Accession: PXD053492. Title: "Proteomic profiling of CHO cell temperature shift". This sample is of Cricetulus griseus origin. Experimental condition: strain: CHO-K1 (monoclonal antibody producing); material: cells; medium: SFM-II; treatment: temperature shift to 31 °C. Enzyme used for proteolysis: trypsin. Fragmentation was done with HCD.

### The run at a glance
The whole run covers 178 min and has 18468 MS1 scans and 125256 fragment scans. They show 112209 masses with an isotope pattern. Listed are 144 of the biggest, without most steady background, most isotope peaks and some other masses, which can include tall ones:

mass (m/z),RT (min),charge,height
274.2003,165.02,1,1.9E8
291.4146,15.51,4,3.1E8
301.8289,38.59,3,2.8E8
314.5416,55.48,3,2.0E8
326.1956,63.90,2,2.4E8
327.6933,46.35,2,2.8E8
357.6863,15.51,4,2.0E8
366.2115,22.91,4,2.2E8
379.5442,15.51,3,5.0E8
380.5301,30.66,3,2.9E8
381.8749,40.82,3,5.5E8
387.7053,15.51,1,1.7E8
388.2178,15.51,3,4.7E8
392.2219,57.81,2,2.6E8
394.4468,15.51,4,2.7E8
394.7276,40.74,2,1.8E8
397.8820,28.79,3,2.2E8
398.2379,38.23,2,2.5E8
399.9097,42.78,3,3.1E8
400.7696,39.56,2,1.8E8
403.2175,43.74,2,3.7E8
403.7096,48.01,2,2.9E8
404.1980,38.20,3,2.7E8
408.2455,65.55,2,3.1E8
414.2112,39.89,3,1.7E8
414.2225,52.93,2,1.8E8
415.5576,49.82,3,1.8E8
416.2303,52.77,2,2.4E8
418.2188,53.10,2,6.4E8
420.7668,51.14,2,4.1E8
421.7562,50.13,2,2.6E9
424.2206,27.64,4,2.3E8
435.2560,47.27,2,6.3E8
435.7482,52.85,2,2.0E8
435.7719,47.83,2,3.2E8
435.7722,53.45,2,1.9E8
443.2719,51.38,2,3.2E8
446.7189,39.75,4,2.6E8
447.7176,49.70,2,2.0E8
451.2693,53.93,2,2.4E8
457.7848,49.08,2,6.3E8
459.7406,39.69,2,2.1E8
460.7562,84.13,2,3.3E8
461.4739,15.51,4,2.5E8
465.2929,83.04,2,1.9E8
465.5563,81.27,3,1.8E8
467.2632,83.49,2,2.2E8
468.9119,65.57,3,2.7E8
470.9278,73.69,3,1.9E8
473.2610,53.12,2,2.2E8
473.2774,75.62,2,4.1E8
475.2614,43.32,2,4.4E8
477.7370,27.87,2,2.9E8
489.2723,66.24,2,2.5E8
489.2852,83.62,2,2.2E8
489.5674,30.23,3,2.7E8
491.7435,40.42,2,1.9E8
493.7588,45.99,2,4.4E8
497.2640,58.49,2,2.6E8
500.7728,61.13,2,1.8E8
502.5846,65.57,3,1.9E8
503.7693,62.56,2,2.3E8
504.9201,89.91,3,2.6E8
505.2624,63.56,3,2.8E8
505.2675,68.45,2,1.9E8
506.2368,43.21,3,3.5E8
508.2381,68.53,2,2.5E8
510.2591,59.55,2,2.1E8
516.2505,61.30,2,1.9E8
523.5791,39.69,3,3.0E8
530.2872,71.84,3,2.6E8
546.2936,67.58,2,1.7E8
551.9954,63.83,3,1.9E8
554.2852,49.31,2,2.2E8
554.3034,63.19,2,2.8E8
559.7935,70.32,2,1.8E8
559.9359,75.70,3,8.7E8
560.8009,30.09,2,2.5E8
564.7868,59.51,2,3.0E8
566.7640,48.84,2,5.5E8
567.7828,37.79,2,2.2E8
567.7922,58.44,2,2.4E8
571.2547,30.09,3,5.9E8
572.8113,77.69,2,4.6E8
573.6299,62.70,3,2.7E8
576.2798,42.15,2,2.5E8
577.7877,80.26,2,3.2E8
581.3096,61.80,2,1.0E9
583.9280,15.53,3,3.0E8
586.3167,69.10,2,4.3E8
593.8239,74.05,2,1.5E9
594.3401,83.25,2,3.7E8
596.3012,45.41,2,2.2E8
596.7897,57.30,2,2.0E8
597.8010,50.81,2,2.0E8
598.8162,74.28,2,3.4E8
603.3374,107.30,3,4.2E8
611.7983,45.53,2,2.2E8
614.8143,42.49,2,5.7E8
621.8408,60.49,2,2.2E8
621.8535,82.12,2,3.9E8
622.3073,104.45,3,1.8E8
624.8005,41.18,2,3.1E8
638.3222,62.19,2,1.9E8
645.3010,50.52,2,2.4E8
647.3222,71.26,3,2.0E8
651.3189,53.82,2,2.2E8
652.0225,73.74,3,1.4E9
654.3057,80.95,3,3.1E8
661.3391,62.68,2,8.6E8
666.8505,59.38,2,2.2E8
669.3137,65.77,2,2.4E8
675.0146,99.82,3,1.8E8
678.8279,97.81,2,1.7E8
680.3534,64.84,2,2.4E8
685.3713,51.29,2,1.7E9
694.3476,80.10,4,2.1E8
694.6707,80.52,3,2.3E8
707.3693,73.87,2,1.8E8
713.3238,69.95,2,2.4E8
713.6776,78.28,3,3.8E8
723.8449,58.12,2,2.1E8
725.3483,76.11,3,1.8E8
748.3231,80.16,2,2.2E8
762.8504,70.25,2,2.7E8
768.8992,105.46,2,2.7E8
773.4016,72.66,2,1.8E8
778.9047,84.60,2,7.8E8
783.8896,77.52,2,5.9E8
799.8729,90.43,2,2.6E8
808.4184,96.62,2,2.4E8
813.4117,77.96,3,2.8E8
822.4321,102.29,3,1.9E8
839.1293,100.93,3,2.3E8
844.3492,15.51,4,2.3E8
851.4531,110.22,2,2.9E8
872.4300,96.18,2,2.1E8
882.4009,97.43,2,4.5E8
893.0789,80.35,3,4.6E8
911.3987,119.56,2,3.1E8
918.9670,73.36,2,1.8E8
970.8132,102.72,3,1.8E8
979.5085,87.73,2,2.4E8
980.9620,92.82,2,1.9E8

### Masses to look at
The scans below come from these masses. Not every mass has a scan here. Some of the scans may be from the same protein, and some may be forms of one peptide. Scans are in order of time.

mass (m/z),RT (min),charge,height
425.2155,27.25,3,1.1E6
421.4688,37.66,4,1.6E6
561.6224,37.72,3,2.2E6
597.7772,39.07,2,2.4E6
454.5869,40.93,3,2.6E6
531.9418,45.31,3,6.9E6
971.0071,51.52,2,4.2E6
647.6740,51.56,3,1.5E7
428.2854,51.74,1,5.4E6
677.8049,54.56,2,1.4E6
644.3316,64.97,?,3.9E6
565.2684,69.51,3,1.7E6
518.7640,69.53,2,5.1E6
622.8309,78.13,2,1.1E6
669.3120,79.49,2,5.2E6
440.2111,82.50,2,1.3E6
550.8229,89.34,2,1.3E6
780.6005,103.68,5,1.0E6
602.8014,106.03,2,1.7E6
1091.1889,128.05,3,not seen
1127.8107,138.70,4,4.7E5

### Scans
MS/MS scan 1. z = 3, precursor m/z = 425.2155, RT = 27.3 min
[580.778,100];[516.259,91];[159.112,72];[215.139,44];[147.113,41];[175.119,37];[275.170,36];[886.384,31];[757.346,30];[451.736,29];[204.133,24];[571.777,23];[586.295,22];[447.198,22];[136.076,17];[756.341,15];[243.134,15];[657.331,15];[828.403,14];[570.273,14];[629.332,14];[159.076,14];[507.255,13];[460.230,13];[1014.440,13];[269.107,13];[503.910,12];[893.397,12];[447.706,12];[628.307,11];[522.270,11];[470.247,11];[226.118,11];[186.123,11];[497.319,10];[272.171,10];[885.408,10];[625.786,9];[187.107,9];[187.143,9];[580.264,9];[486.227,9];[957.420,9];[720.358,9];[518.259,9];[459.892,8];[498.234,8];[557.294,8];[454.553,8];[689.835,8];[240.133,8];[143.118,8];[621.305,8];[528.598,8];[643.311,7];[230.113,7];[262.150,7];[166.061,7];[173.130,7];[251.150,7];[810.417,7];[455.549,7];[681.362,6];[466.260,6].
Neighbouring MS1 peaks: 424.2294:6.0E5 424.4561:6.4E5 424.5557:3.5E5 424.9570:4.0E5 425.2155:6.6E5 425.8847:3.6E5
Sequences that fit: {"LEELRDQDAGK": "99%"}
Ions assigned: 147.11 is y1, 186.12 is y2-H2O, 187.11 is y2-NH3, 204.13 is y2, 215.14 is a2, 243.13 is b2, 275.17 is y3, 451.74 is y8++, 507.26 is y9-H2O++, 516.26 is y9++, 518.26 is y5, 571.78 is y10-H2O++, 580.78 is y10++

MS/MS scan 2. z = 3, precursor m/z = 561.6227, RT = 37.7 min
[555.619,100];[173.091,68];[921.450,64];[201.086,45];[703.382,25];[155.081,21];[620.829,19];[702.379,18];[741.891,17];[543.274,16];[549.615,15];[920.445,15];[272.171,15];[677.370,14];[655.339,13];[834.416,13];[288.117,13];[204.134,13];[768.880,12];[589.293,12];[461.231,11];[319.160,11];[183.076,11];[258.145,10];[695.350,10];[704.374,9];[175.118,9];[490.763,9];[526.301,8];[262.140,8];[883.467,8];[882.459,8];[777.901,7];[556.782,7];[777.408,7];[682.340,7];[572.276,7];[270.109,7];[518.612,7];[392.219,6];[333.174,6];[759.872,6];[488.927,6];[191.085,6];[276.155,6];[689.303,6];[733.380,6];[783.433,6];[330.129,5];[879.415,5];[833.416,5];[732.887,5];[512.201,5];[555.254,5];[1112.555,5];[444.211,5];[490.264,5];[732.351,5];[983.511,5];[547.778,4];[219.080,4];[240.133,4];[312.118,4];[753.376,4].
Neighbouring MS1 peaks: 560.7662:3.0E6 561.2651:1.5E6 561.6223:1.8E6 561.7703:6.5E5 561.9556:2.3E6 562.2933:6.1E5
Sequences that fit: {"EAELKEAEKELHEK": "99%"}
Ions assigned: 173.09 is a2, 183.08 is b2-H2O, 201.09 is b2, 258.15 is y2-H2O, 276.16 is y2, 312.12 is b3-H2O, 330.13 is b3, 392.22 is y6++, 518.61 is y13+++, 526.30 is y4, 547.78 is y9-H2O++, 555.62 is precursor-H2O+++, 556.78 is y9++, 620.83 is y10++, 655.34 is y5, 677.37 is y11++, 682.34 is b6-H2O, 695.35 is b12-H2O++, 732.89 is y12-H2O++, 733.38 is y12-NH3++, 741.89 is y12++, 753.38 is b7-H2O, 759.87 is b13-H2O++, 768.88 is b13++, 777.41 is y13++, 783.43 is y6, 983.51 is y8, 1112.56 is y9
Probable co-eluting peptide: AESMLQQADK (2+, m/z 560.77): 262.14 is y2, 288.12 is b3, 333.17 is y3, 461.23 is y4, 589.29 is y5, 702.38 is y6, 833.42 is y7, 920.45 is y8

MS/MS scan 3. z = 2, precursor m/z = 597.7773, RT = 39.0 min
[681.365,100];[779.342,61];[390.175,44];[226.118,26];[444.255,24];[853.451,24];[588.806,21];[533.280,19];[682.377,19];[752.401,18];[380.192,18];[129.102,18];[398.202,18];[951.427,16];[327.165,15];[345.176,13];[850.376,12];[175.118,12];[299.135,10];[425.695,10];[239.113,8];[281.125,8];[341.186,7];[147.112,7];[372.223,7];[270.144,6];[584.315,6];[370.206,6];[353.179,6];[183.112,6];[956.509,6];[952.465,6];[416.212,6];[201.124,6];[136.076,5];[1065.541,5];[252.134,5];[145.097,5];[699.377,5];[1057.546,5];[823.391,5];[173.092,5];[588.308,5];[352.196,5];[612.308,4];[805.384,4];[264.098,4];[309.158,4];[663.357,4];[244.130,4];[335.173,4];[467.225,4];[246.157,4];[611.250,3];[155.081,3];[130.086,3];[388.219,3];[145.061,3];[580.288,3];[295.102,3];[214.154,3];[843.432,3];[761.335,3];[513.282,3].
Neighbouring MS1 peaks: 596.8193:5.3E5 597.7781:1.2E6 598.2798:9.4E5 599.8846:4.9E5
Sequences that fit: {"GSVTAPAS[+79.9663]PTAR": "98%"}
Ions assigned: 145.06 is b2, 145.10 is internal TA-CO, 155.08 is internal TA-H2O, 173.09 is internal TA, 175.12 is y1, 183.11 is internal VT-H2O, 201.12 is internal VT, 226.12 is b3-H2O, 244.13 is b3, 246.16 is y2, 252.13 is internal TAP-H2O, 270.14 is internal TAP, 327.17 is b4-H2O, 341.19 is y7-H3PO4++, 345.18 is b4, 388.22 is a5, 390.18 is y7++, 398.20 is b5-H2O, 416.21 is b5, 425.70 is y8++, 444.26 is y4, 513.28 is y5-H3PO4, 611.25 is y5, 681.37 is y7-H3PO4, 752.40 is y8-H3PO4, 761.34 is y7-H2O, 779.34 is y7, 850.38 is y8, 853.45 is y9-H3PO4, 951.43 is y9

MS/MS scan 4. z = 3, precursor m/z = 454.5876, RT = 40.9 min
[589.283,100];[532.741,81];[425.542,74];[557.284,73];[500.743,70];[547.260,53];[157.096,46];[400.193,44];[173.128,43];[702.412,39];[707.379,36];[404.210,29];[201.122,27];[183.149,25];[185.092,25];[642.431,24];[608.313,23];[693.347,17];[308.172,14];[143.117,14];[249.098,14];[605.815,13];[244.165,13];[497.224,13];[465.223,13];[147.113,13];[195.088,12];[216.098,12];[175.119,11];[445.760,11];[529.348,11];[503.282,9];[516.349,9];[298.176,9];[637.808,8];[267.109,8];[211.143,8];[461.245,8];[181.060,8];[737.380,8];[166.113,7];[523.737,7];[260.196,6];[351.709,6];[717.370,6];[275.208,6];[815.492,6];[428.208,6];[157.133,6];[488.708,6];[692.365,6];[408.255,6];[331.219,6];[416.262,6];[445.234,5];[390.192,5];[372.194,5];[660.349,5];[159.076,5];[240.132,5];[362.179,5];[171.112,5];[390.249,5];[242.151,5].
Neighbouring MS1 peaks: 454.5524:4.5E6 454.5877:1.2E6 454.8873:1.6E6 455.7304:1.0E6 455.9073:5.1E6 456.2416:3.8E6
Sequences that fit: {"RNEFLGELQKK": "99%"}
Ions assigned: 147.11 is y1, 275.21 is y2, 351.71 is y6++, 372.19 is a3, 400.19 is b3, 408.26 is y7++, 516.35 is y4, 547.26 is b4, 660.35 is b5, 702.41 is y6, 717.37 is b6, 815.49 is y7

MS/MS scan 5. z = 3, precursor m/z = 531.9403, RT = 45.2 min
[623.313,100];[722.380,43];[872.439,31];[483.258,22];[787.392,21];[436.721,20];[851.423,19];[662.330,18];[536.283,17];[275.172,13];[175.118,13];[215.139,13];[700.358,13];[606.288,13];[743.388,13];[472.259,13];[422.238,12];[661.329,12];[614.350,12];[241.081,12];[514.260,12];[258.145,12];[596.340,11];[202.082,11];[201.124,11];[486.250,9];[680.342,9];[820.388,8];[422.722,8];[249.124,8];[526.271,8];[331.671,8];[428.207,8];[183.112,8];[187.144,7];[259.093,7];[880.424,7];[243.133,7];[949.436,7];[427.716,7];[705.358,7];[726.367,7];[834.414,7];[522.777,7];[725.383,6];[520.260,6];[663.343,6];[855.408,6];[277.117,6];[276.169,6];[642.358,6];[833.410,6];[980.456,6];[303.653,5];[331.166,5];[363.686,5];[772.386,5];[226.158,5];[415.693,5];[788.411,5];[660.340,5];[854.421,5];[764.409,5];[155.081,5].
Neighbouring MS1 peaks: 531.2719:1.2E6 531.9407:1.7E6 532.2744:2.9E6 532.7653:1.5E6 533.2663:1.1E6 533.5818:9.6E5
Sequences that fit: {"KKDLEEEVSNFQK": "99%"}
Ions assigned: 202.08 is internal SN, 215.14 is internal LE-CO, 241.08 is internal EE-H2O, 243.13 is internal LE, 258.15 is y2-NH3, 259.09 is internal EE, 275.17 is y2, 303.65 is y5-NH3++, 363.69 is b6-NH3++, 422.24 is y3, 427.72 is b7-H2O++, 428.21 is b7-NH3++, 436.72 is b7++, 486.25 is b8++, 526.27 is precursor-NH3+++, 536.28 is y4, 596.34 is b5-H2O, 606.29 is y5-NH3, 614.35 is b5, 623.31 is y5, 705.36 is y6-NH3, 722.38 is y6, 725.38 is b6-H2O, 726.37 is b6-NH3, 743.39 is b6, 833.41 is y7-H2O, 851.42 is y7, 854.42 is b7-H2O, 855.41 is b7-NH3, 872.44 is b7, 980.46 is y8

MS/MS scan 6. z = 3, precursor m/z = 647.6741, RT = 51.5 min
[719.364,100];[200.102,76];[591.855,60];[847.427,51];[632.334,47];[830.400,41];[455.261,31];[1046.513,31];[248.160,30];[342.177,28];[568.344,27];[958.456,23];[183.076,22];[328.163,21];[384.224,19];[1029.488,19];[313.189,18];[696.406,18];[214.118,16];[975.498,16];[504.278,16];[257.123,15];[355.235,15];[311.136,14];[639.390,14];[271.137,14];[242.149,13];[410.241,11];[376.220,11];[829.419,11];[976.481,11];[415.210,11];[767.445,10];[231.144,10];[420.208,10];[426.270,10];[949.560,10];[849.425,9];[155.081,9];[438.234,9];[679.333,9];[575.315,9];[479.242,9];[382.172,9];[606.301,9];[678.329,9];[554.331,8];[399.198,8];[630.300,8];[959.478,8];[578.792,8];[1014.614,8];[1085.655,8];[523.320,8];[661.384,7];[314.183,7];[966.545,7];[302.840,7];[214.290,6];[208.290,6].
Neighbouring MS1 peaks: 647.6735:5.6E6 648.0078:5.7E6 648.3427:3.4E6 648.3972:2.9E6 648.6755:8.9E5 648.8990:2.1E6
Sequences that fit: {"AAAQLLQAQAQQSGAQQTK": "99%"}
Ions assigned: 200.10 is internal AQ, 214.12 is b3, 242.15 is internal QL, 248.16 is y2, 257.12 is internal QQ, 313.19 is internal AQL, 314.18 is a4, 328.16 is internal QAQ, 342.18 is b4, 355.24 is internal QLL, 376.22 is y3, 384.22 is internal AAQL, 399.20 is internal QAQA, 415.21 is y8-H2O++, 426.27 is internal AQLL, 438.23 is b5-NH3, 455.26 is b5, 479.24 is y9-H2O++, 504.28 is y4, 568.34 is b6, 575.32 is y5, 578.79 is y11-H2O++, 632.33 is y6, 678.33 is y13-H2O++, 696.41 is b7, 719.36 is y7, 767.45 is b8, 829.42 is y8-H2O, 830.40 is y8-NH3, 847.43 is y8, 958.46 is y9-NH3, 966.55 is b10, 975.50 is y9, 1029.49 is y10-NH3, 1046.51 is y10

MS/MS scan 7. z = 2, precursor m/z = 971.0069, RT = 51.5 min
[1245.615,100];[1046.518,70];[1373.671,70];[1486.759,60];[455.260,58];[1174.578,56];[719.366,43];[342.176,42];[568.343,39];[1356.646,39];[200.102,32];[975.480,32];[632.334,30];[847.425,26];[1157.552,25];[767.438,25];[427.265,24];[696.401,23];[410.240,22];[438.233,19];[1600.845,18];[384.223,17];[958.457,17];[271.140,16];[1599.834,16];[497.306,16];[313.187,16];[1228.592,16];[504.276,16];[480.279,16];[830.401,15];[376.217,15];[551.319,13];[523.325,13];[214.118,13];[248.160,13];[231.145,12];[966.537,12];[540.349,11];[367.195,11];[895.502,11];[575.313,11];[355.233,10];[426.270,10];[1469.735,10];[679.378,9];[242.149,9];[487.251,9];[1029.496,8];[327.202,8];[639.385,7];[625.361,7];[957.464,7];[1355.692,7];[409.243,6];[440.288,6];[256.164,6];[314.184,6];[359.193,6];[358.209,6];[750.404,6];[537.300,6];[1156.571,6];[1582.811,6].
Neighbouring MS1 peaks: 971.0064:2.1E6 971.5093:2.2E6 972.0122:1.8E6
Same neutral mass as scan 6, at another charge and at about the same time. The peaks in common include scan 6's y3, y4, y5, y6, y7, y8, y9 and y10.
Sequences that fit: {"AAAQLLQAQAQQSGAQQTK": "99%"}
Ions assigned: 200.10 is internal AQ, 214.12 is b3, 242.15 is internal QL, 248.16 is y2, 271.14 is internal AAQ, 313.19 is internal AQL, 314.18 is a4, 342.18 is b4, 355.23 is internal QLL, 358.21 is y3-H2O, 359.19 is y3-NH3, 376.22 is y3, 384.22 is internal AAQL, 426.27 is internal AQLL, 427.27 is a5, 438.23 is b5-NH3, 455.26 is b5, 487.25 is y4-NH3, 504.28 is y4, 540.35 is a6, 551.32 is b6-NH3, 568.34 is b6, 575.31 is y5, 632.33 is y6, 679.38 is b7-NH3, 696.40 is b7, 719.37 is y7, 750.40 is b8-NH3, 767.44 is b8, 830.40 is y8-NH3, 847.43 is y8, 895.50 is b9, 957.46 is y9-H2O, 958.46 is y9-NH3, 966.54 is b10, 975.48 is y9, 1029.50 is y10-NH3, 1046.52 is y10, 1156.57 is y11-H2O, 1157.55 is y11-NH3, 1174.58 is y11, 1228.59 is y12-NH3, 1245.62 is y12, 1356.65 is y13-NH3, 1373.67 is y13, 1469.74 is y14-NH3, 1486.76 is y14, 1582.81 is y15-NH3, 1599.83 is y15, 1600.85 is y15 13C

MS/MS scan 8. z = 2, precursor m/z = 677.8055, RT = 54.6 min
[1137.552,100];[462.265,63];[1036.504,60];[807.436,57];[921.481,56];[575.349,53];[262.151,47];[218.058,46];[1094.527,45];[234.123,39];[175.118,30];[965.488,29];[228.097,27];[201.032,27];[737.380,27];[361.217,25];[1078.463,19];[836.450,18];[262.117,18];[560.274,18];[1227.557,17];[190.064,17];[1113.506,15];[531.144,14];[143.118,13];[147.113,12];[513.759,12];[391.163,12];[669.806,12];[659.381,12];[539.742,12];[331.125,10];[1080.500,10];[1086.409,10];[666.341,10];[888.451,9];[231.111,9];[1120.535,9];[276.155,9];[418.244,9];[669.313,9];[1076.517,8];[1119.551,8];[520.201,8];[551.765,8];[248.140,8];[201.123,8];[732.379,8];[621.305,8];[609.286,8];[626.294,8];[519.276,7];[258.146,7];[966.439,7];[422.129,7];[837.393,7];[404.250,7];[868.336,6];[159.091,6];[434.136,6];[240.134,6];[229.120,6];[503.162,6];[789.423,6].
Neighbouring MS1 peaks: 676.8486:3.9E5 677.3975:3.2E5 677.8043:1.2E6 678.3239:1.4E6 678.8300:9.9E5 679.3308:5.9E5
Sequences that fit: {"GC[+57.0215]TDNMTLTVSR": "99%"}
Ions assigned: 175.12 is y1, 190.06 is a2, 201.12 is internal TV, 218.06 is b2, 262.15 is y2, 331.13 is internal TDN, 361.22 is y3, 434.14 is b4, 462.27 is y4, 531.14 is b5-NH3, 560.27 is y10-H2O++, 575.35 is y5, 789.42 is y7-H2O, 807.44 is y7, 921.48 is y8, 1036.50 is y9, 1119.55 is y10-H2O, 1120.54 is y10-NH3, 1137.55 is y10
Probable co-eluting peptide: NFEEVAFDEKK (2+, m/z 678.33): 147.11 is y1, 262.12 is b2, 404.25 is y3, 519.28 is y4, 520.20 is b4, 666.34 is y5, 737.38 is y6, 836.45 is y7, 965.49 is y8, 1094.53 is y9

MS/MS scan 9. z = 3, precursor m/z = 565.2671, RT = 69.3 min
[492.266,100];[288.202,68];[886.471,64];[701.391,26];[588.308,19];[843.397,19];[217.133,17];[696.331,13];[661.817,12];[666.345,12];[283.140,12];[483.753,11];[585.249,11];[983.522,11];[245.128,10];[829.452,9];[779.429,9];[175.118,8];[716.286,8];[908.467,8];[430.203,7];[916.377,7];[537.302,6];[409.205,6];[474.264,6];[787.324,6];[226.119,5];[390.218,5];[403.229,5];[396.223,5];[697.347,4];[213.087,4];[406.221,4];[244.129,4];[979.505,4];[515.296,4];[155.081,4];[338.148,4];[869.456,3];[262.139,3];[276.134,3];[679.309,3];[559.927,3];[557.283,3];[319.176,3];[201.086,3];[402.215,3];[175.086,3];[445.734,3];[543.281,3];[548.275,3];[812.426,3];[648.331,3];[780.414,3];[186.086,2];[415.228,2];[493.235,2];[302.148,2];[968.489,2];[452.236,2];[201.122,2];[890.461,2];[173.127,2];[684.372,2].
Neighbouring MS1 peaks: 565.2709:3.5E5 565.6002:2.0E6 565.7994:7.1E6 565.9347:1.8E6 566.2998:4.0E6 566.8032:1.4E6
Sequences that fit: {"[+42.0106]-SDKPNMAEIEKFDK": "90%"}
Ions assigned: 244.13 is y2-H2O, 262.14 is y2, 390.22 is y6++, 409.21 is y3, 445.73 is y7-H2O++, 537.30 is y4, 648.33 is y5-H2O, 666.35 is y5, 779.43 is y6, 890.46 is y7-H2O, 908.47 is y7, 979.51 is y8

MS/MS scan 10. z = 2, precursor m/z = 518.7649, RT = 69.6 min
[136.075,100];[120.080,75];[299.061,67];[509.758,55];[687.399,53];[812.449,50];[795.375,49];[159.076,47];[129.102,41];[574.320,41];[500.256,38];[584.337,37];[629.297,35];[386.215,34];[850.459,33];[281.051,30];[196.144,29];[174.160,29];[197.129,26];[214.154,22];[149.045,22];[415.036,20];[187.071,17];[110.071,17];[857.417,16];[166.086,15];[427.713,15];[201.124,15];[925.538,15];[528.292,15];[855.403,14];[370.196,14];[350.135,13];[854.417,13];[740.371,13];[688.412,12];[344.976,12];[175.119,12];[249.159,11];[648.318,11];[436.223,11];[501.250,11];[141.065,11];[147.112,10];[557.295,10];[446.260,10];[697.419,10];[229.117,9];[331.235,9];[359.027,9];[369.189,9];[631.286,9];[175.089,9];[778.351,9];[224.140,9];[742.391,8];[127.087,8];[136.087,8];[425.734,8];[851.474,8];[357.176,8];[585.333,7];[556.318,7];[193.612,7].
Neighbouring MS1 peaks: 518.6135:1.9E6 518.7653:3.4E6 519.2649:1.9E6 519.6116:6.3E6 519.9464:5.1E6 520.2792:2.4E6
Sequences that fit: {"DAYLQDLAK": "99%"}
Ions assigned: 129.10 is y1-H2O, 136.08 is imm. Y, 147.11 is y1, 159.08 is a2, 187.07 is b2, 201.12 is y2-NH3, 331.24 is y3, 350.14 is b3, 357.18 is internal LQD, 425.73 is y7++, 446.26 is y4, 509.76 is precursor-H2O++, 556.32 is y5-H2O, 557.30 is y5-NH3, 574.32 is y5, 687.40 is y6, 850.46 is y7
Probable co-eluting peptide: KGVEGLIDIENPNR (3+, m/z 518.61): 175.12 is y1, 386.22 is y3, 500.26 is y4, 584.34 is b6, 629.30 is y5, 697.42 is b7, 812.45 is b8, 925.54 is b9

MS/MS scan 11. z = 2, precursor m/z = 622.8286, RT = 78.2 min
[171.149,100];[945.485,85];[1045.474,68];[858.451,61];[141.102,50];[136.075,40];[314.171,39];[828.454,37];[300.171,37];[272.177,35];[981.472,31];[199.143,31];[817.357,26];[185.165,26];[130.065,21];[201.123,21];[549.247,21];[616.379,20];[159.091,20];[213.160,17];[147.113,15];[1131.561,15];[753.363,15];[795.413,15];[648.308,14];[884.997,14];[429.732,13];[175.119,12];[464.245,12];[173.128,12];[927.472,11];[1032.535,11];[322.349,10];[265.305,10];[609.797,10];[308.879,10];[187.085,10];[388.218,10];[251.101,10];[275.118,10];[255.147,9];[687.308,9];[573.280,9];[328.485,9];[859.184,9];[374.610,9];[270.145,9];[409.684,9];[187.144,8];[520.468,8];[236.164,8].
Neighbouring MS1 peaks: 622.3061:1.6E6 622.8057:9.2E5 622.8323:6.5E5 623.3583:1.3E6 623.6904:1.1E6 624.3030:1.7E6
Sequences that fit: {"IWSPLVSEEGK": "99%"}
Ions assigned: 147.11 is y1, 159.09 is imm. W, 272.18 is a2, 300.17 is b2, 429.73 is y8++, 464.25 is y9-H2O++, 549.25 is y5, 648.31 is y6, 858.45 is y8, 927.47 is y9-H2O, 945.49 is y9, 1131.56 is y10

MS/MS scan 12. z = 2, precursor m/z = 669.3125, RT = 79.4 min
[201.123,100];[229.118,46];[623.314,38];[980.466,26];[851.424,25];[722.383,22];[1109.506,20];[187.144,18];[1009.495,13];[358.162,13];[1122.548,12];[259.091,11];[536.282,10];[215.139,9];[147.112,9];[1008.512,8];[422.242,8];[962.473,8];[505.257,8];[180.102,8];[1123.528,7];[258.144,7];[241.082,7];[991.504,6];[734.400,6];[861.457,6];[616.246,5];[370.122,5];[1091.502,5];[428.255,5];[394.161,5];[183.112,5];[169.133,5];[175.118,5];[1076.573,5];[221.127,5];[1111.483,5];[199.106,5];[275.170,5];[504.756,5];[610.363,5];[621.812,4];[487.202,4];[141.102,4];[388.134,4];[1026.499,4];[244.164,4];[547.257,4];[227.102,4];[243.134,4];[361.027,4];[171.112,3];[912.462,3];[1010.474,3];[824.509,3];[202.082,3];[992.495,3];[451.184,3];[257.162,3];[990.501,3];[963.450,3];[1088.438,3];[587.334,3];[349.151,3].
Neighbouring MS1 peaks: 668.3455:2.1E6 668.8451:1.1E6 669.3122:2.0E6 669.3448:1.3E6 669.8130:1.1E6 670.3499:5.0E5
Relative to scan 5, this peptide measures about 256.19 Da lighter. Recurring here: that scan's y2, y3, y4, y5, y6, y7 and y8. Shifted by that mass: scan 5's b5 to 358.16 (b3 here), b6 to 487.20 (b4 here), b7 to 616.25 (b5 here).
Sequences that fit: {"DLEEEVSNFQK": "99%"}
Ions assigned: 147.11 is y1, 201.12 is a2, 202.08 is internal SN, 215.14 is internal LE-CO, 229.12 is b2, 241.08 is internal EE-H2O, 243.13 is internal LE, 257.16 is y2-H2O, 258.14 is y2-NH3, 259.09 is internal EE, 275.17 is y2, 349.15 is internal SNF, 358.16 is b3, 370.12 is internal EEE-H2O, 388.13 is internal EEE, 422.24 is y3, 487.20 is b4, 536.28 is y4, 616.25 is b5, 623.31 is y5, 722.38 is y6, 851.42 is y7, 980.47 is y8, 1091.50 is y9-H2O, 1109.51 is y9

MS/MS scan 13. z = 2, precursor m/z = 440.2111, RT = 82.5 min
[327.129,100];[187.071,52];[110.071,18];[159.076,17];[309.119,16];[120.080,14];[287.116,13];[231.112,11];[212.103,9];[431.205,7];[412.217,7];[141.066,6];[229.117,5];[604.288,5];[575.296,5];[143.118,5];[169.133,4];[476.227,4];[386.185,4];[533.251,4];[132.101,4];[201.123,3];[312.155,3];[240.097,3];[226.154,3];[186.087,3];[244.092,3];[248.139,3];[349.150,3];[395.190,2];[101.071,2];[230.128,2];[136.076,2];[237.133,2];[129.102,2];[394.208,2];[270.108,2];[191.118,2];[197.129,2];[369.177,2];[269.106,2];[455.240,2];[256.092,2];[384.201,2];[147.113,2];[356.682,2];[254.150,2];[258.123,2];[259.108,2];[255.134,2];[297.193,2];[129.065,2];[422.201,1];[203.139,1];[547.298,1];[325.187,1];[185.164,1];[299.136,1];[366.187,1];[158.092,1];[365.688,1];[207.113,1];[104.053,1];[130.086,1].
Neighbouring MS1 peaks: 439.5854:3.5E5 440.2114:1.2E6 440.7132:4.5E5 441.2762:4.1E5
Sequences that fit: {"QFAFVHM": "90%"}
Ions assigned: 101.07 is a1, 104.05 is imm. M, 110.07 is imm. H, 120.08 is imm. F, 248.14 is a2, 258.12 is b2-H2O, 259.11 is b2-NH3, 269.11 is y2-H2O, 287.12 is y2, 356.68 is b6-H2O++, 365.69 is b6++, 384.20 is internal FVH, 386.19 is y3, 431.21 is precursor-H2O++, 455.24 is internal AFVH, 476.23 is b4-H2O, 533.25 is y4, 575.30 is b5-H2O, 604.29 is y5

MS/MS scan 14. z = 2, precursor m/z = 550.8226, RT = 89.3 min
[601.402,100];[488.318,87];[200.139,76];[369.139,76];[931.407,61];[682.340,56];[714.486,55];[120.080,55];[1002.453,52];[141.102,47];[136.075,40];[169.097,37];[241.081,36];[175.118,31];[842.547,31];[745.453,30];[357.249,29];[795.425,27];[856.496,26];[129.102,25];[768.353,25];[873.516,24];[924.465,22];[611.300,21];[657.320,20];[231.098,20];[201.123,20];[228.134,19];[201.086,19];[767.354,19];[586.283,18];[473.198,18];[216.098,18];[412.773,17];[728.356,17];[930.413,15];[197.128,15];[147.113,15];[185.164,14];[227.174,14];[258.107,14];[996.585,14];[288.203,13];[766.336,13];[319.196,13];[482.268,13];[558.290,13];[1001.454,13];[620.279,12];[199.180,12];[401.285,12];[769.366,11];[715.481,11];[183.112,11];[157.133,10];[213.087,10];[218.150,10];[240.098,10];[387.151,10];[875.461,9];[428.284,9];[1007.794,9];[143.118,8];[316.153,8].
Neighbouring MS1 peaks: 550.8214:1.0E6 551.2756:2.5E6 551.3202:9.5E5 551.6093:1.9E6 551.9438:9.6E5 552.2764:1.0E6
Sequences that fit: {"EEQILSLIR": "90%"}
Ions assigned: 175.12 is y1, 231.10 is a2, 241.08 is b2-H2O, 288.20 is y2, 369.14 is b3-H2O, 387.15 is b3, 401.29 is y3, 412.77 is y7-H2O++, 488.32 is y4, 601.40 is y5, 682.34 is b6-H2O, 714.49 is y6, 795.43 is b7-H2O, 842.55 is y7

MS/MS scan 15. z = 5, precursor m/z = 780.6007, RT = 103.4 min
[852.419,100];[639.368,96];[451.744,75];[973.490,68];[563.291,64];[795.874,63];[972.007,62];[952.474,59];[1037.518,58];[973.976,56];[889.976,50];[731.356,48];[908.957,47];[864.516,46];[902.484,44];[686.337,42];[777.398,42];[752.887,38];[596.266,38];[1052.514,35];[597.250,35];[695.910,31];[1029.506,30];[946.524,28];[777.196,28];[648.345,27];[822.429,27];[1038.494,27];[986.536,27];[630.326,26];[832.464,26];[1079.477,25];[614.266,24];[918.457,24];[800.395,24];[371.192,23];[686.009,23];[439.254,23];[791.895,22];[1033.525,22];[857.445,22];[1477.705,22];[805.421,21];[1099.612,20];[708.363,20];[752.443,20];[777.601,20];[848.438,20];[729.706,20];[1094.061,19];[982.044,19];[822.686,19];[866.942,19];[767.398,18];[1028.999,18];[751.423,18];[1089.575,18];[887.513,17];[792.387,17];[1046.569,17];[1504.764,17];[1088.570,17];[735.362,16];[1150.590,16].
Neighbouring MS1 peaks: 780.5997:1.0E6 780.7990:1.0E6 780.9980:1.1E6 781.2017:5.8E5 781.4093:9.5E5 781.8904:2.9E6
Sequences that fit: {"QELNEPPKQSTSFLLLQEILESDGKGDPNKPSGFR": "90%"}
Ions assigned: 371.19 is b3, 451.74 is y8++, 563.29 is y5, 596.27 is b5-H2O, 597.25 is b5-NH3, 614.27 is b5, 630.33 is y12++, 729.71 is y20+++, 731.36 is y14++, 767.40 is y21+++, 777.20 is precursor-NH3^5, 777.40 is precursor-NH3^5 13C, 777.60 is precursor-NH3^5 13C2, 791.90 is b14-NH3++, 795.87 is y15++, 800.40 is b14++, 805.42 is y7, 848.44 is b15-NH3++, 852.42 is y16++, 902.48 is y8, 908.96 is y17++, 918.46 is b8-H2O, 973.49 is y18++, 1029.00 is y19-NH3++, 1029.51 is y19-NH3++ 13C, 1033.53 is b18-NH3++, 1037.52 is y19++, 1089.58 is b19-H2O++, 1094.06 is y20++, 1150.59 is y21++

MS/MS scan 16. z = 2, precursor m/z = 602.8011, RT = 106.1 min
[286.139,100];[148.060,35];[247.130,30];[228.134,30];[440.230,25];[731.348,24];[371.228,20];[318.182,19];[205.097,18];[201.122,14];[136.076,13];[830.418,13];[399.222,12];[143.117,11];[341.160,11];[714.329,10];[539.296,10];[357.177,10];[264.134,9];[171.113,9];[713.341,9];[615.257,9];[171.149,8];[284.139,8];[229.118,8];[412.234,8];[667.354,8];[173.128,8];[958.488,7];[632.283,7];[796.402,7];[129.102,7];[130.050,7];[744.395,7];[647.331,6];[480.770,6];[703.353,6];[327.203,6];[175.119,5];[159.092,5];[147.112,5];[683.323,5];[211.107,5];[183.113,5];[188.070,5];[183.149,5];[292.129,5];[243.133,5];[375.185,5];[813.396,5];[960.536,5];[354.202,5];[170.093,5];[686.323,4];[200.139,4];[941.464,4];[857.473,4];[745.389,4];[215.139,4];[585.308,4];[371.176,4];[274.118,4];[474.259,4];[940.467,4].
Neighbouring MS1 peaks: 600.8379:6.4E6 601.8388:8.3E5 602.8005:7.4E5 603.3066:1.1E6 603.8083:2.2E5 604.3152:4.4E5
Sequences that fit: {"QYPWGVVQVE": "99%"}
Ions assigned: 130.05 is y1-H2O, 136.08 is imm. Y, 148.06 is y1, 159.09 is imm. W, 229.12 is y2-H2O, 247.13 is y2, 264.13 is a2, 274.12 is b2-H2O, 292.13 is b2, 327.20 is internal VVQ, 341.16 is internal PWG, 357.18 is y3-H2O, 371.18 is b3-H2O, 375.19 is y3, 440.23 is internal PWGV, 474.26 is y4, 539.30 is internal PWGVV, 615.26 is b5-NH3, 632.28 is b5, 667.35 is internal PWGVVQ, 703.35 is a6, 713.34 is b6-H2O, 714.33 is b6-NH3, 731.35 is b6, 813.40 is b7-NH3, 830.42 is b7, 940.47 is b8-H2O, 941.46 is b8-NH3, 958.49 is b8

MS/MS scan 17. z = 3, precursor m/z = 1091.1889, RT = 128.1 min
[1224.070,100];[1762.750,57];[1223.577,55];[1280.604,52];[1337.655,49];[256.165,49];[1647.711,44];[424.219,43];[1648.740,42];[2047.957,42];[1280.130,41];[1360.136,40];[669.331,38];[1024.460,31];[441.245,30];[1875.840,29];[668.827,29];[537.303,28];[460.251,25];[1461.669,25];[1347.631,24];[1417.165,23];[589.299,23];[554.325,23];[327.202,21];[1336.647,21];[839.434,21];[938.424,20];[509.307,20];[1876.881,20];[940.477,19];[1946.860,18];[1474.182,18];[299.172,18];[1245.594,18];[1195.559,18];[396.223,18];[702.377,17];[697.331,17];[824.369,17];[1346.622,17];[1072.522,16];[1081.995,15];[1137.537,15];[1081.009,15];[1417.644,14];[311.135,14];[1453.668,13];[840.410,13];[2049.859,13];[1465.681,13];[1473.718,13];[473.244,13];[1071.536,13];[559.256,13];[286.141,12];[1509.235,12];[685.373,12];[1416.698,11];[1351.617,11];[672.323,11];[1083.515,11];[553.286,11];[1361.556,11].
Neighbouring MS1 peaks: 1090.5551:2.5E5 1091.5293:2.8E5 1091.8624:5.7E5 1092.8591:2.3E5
Sequences that fit: not identified

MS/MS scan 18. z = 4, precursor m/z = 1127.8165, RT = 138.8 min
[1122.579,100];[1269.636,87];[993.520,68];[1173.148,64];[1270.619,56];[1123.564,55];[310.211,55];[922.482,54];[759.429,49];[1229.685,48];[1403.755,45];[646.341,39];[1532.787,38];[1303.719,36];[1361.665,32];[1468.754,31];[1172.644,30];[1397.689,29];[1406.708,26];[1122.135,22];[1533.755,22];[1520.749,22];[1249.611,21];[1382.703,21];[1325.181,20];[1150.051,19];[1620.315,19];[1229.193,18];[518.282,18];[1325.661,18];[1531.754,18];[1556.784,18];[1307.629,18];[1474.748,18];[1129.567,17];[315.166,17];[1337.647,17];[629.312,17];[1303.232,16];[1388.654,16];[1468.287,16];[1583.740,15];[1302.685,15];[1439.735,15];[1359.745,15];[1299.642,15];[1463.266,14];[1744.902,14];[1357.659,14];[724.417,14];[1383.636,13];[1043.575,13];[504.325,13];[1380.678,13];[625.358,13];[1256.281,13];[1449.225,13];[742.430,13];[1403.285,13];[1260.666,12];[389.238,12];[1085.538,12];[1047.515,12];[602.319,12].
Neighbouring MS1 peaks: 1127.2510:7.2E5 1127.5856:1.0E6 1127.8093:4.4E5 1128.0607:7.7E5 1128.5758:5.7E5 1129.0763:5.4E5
Sequences that fit: {"LTIVDTVGFGDQIN[+0.9840]KDDSYKPIVEYIDAQFEAYLQEELK": "55%", "LTIVDTVGFGDQ[+0.9840]INKDDSYKPIVEYIDAQFEAYLQEELK": "25%"}
These differ only in where the modification sits.
Ions assigned (top candidate): 310.21 is b3-H2O, 315.17 is y5-NH3++, 389.24 is y3, 518.28 is y4, 602.32 is internal PIVEY, 625.36 is b6-H2O, 629.31 is y5-NH3, 646.34 is y5, 724.42 is b7-H2O, 742.43 is b7, 759.43 is y6, 922.48 is y7, 993.52 is y8, 1122.58 is y9, 1123.56 is precursor-NH3++++, 1129.57 is b30+++, 1256.28 is y32+++, 1260.67 is b23++, 1269.64 is y10, 1325.18 is b24++, 1380.68 is y11-NH3, 1397.69 is y11, 1406.71 is b25++, 1463.27 is b26++, 1468.75 is y12, 1474.75 is b14, 1520.75 is b27++, 1583.74 is y13, 1620.32 is b29++

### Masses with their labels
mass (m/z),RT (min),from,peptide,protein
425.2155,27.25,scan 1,LEELRDQDAGK,Surf6
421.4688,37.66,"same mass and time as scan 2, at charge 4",EAELKEAEKELHEK,Septin11
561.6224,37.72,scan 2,EAELKEAEKELHEK,Septin11
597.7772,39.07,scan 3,GSVTAPAS[+79.9663]PTAR,Asrgl1
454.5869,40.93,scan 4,RNEFLGELQKK,Septin11
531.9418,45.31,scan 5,KKDLEEEVSNFQK,Septin11
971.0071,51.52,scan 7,AAAQLLQAQAQQSGAQQTK,Septin11
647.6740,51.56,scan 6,AAAQLLQAQAQQSGAQQTK,Septin11
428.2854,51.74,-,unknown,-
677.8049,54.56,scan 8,GC[+57.0215]TDNMTLTVSR,Pdlim1
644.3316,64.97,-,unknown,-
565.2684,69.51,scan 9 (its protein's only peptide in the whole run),[+42.0106]-SDKPNMAEIEKFDK,Thymosin beta (A0A9J7K297) (rests on one peptide)
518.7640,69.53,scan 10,DAYLQDLAK,Surf6
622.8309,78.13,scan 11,IWSPLVSEEGK,Pdlim1
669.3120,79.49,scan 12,DLEEEVSNFQK,Septin11
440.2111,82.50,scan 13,QFAFVHM,RNA-binding protein 14 (A0A061I8L8)
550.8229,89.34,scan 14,EEQILSLIR,Lactb2
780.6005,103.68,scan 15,QELNEPPKQSTSFLLLQEILESDGKGDPNKPSGFR,Pdlim1
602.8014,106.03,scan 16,QYPWGVVQVE,Septin11
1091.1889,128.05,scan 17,unknown,-
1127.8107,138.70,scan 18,LTIVDTVGFGDQIN[+0.9840]KDDSYKPIVEYIDAQFEAYLQEELK (uncertain),"Septin11, if the peptide is right"

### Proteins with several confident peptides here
- Scans 1 and 10: 2 peptides of Surfeit locus protein 6 (Surf6, A0A9J7GA44). These scans cover residues 8-16 and 242-252 of its 353 residues.
- Scans 2, 4, 5, 6, 7, 12 and 16: 6 peptides of Septin (Septin11, A0A9J7J874). These scans cover residues 256-265, 329-339, 355-368, 387-399 and 402-420 of its 464 residues. Scan 18 may belong here too.
- Scans 8, 11 and 15: 3 peptides of PDZ and LIM domain 1 (elfin) (Pdlim1, G3HXY1). These scans cover residues 72-83, 88-98 and 204-238 of its 329 residues.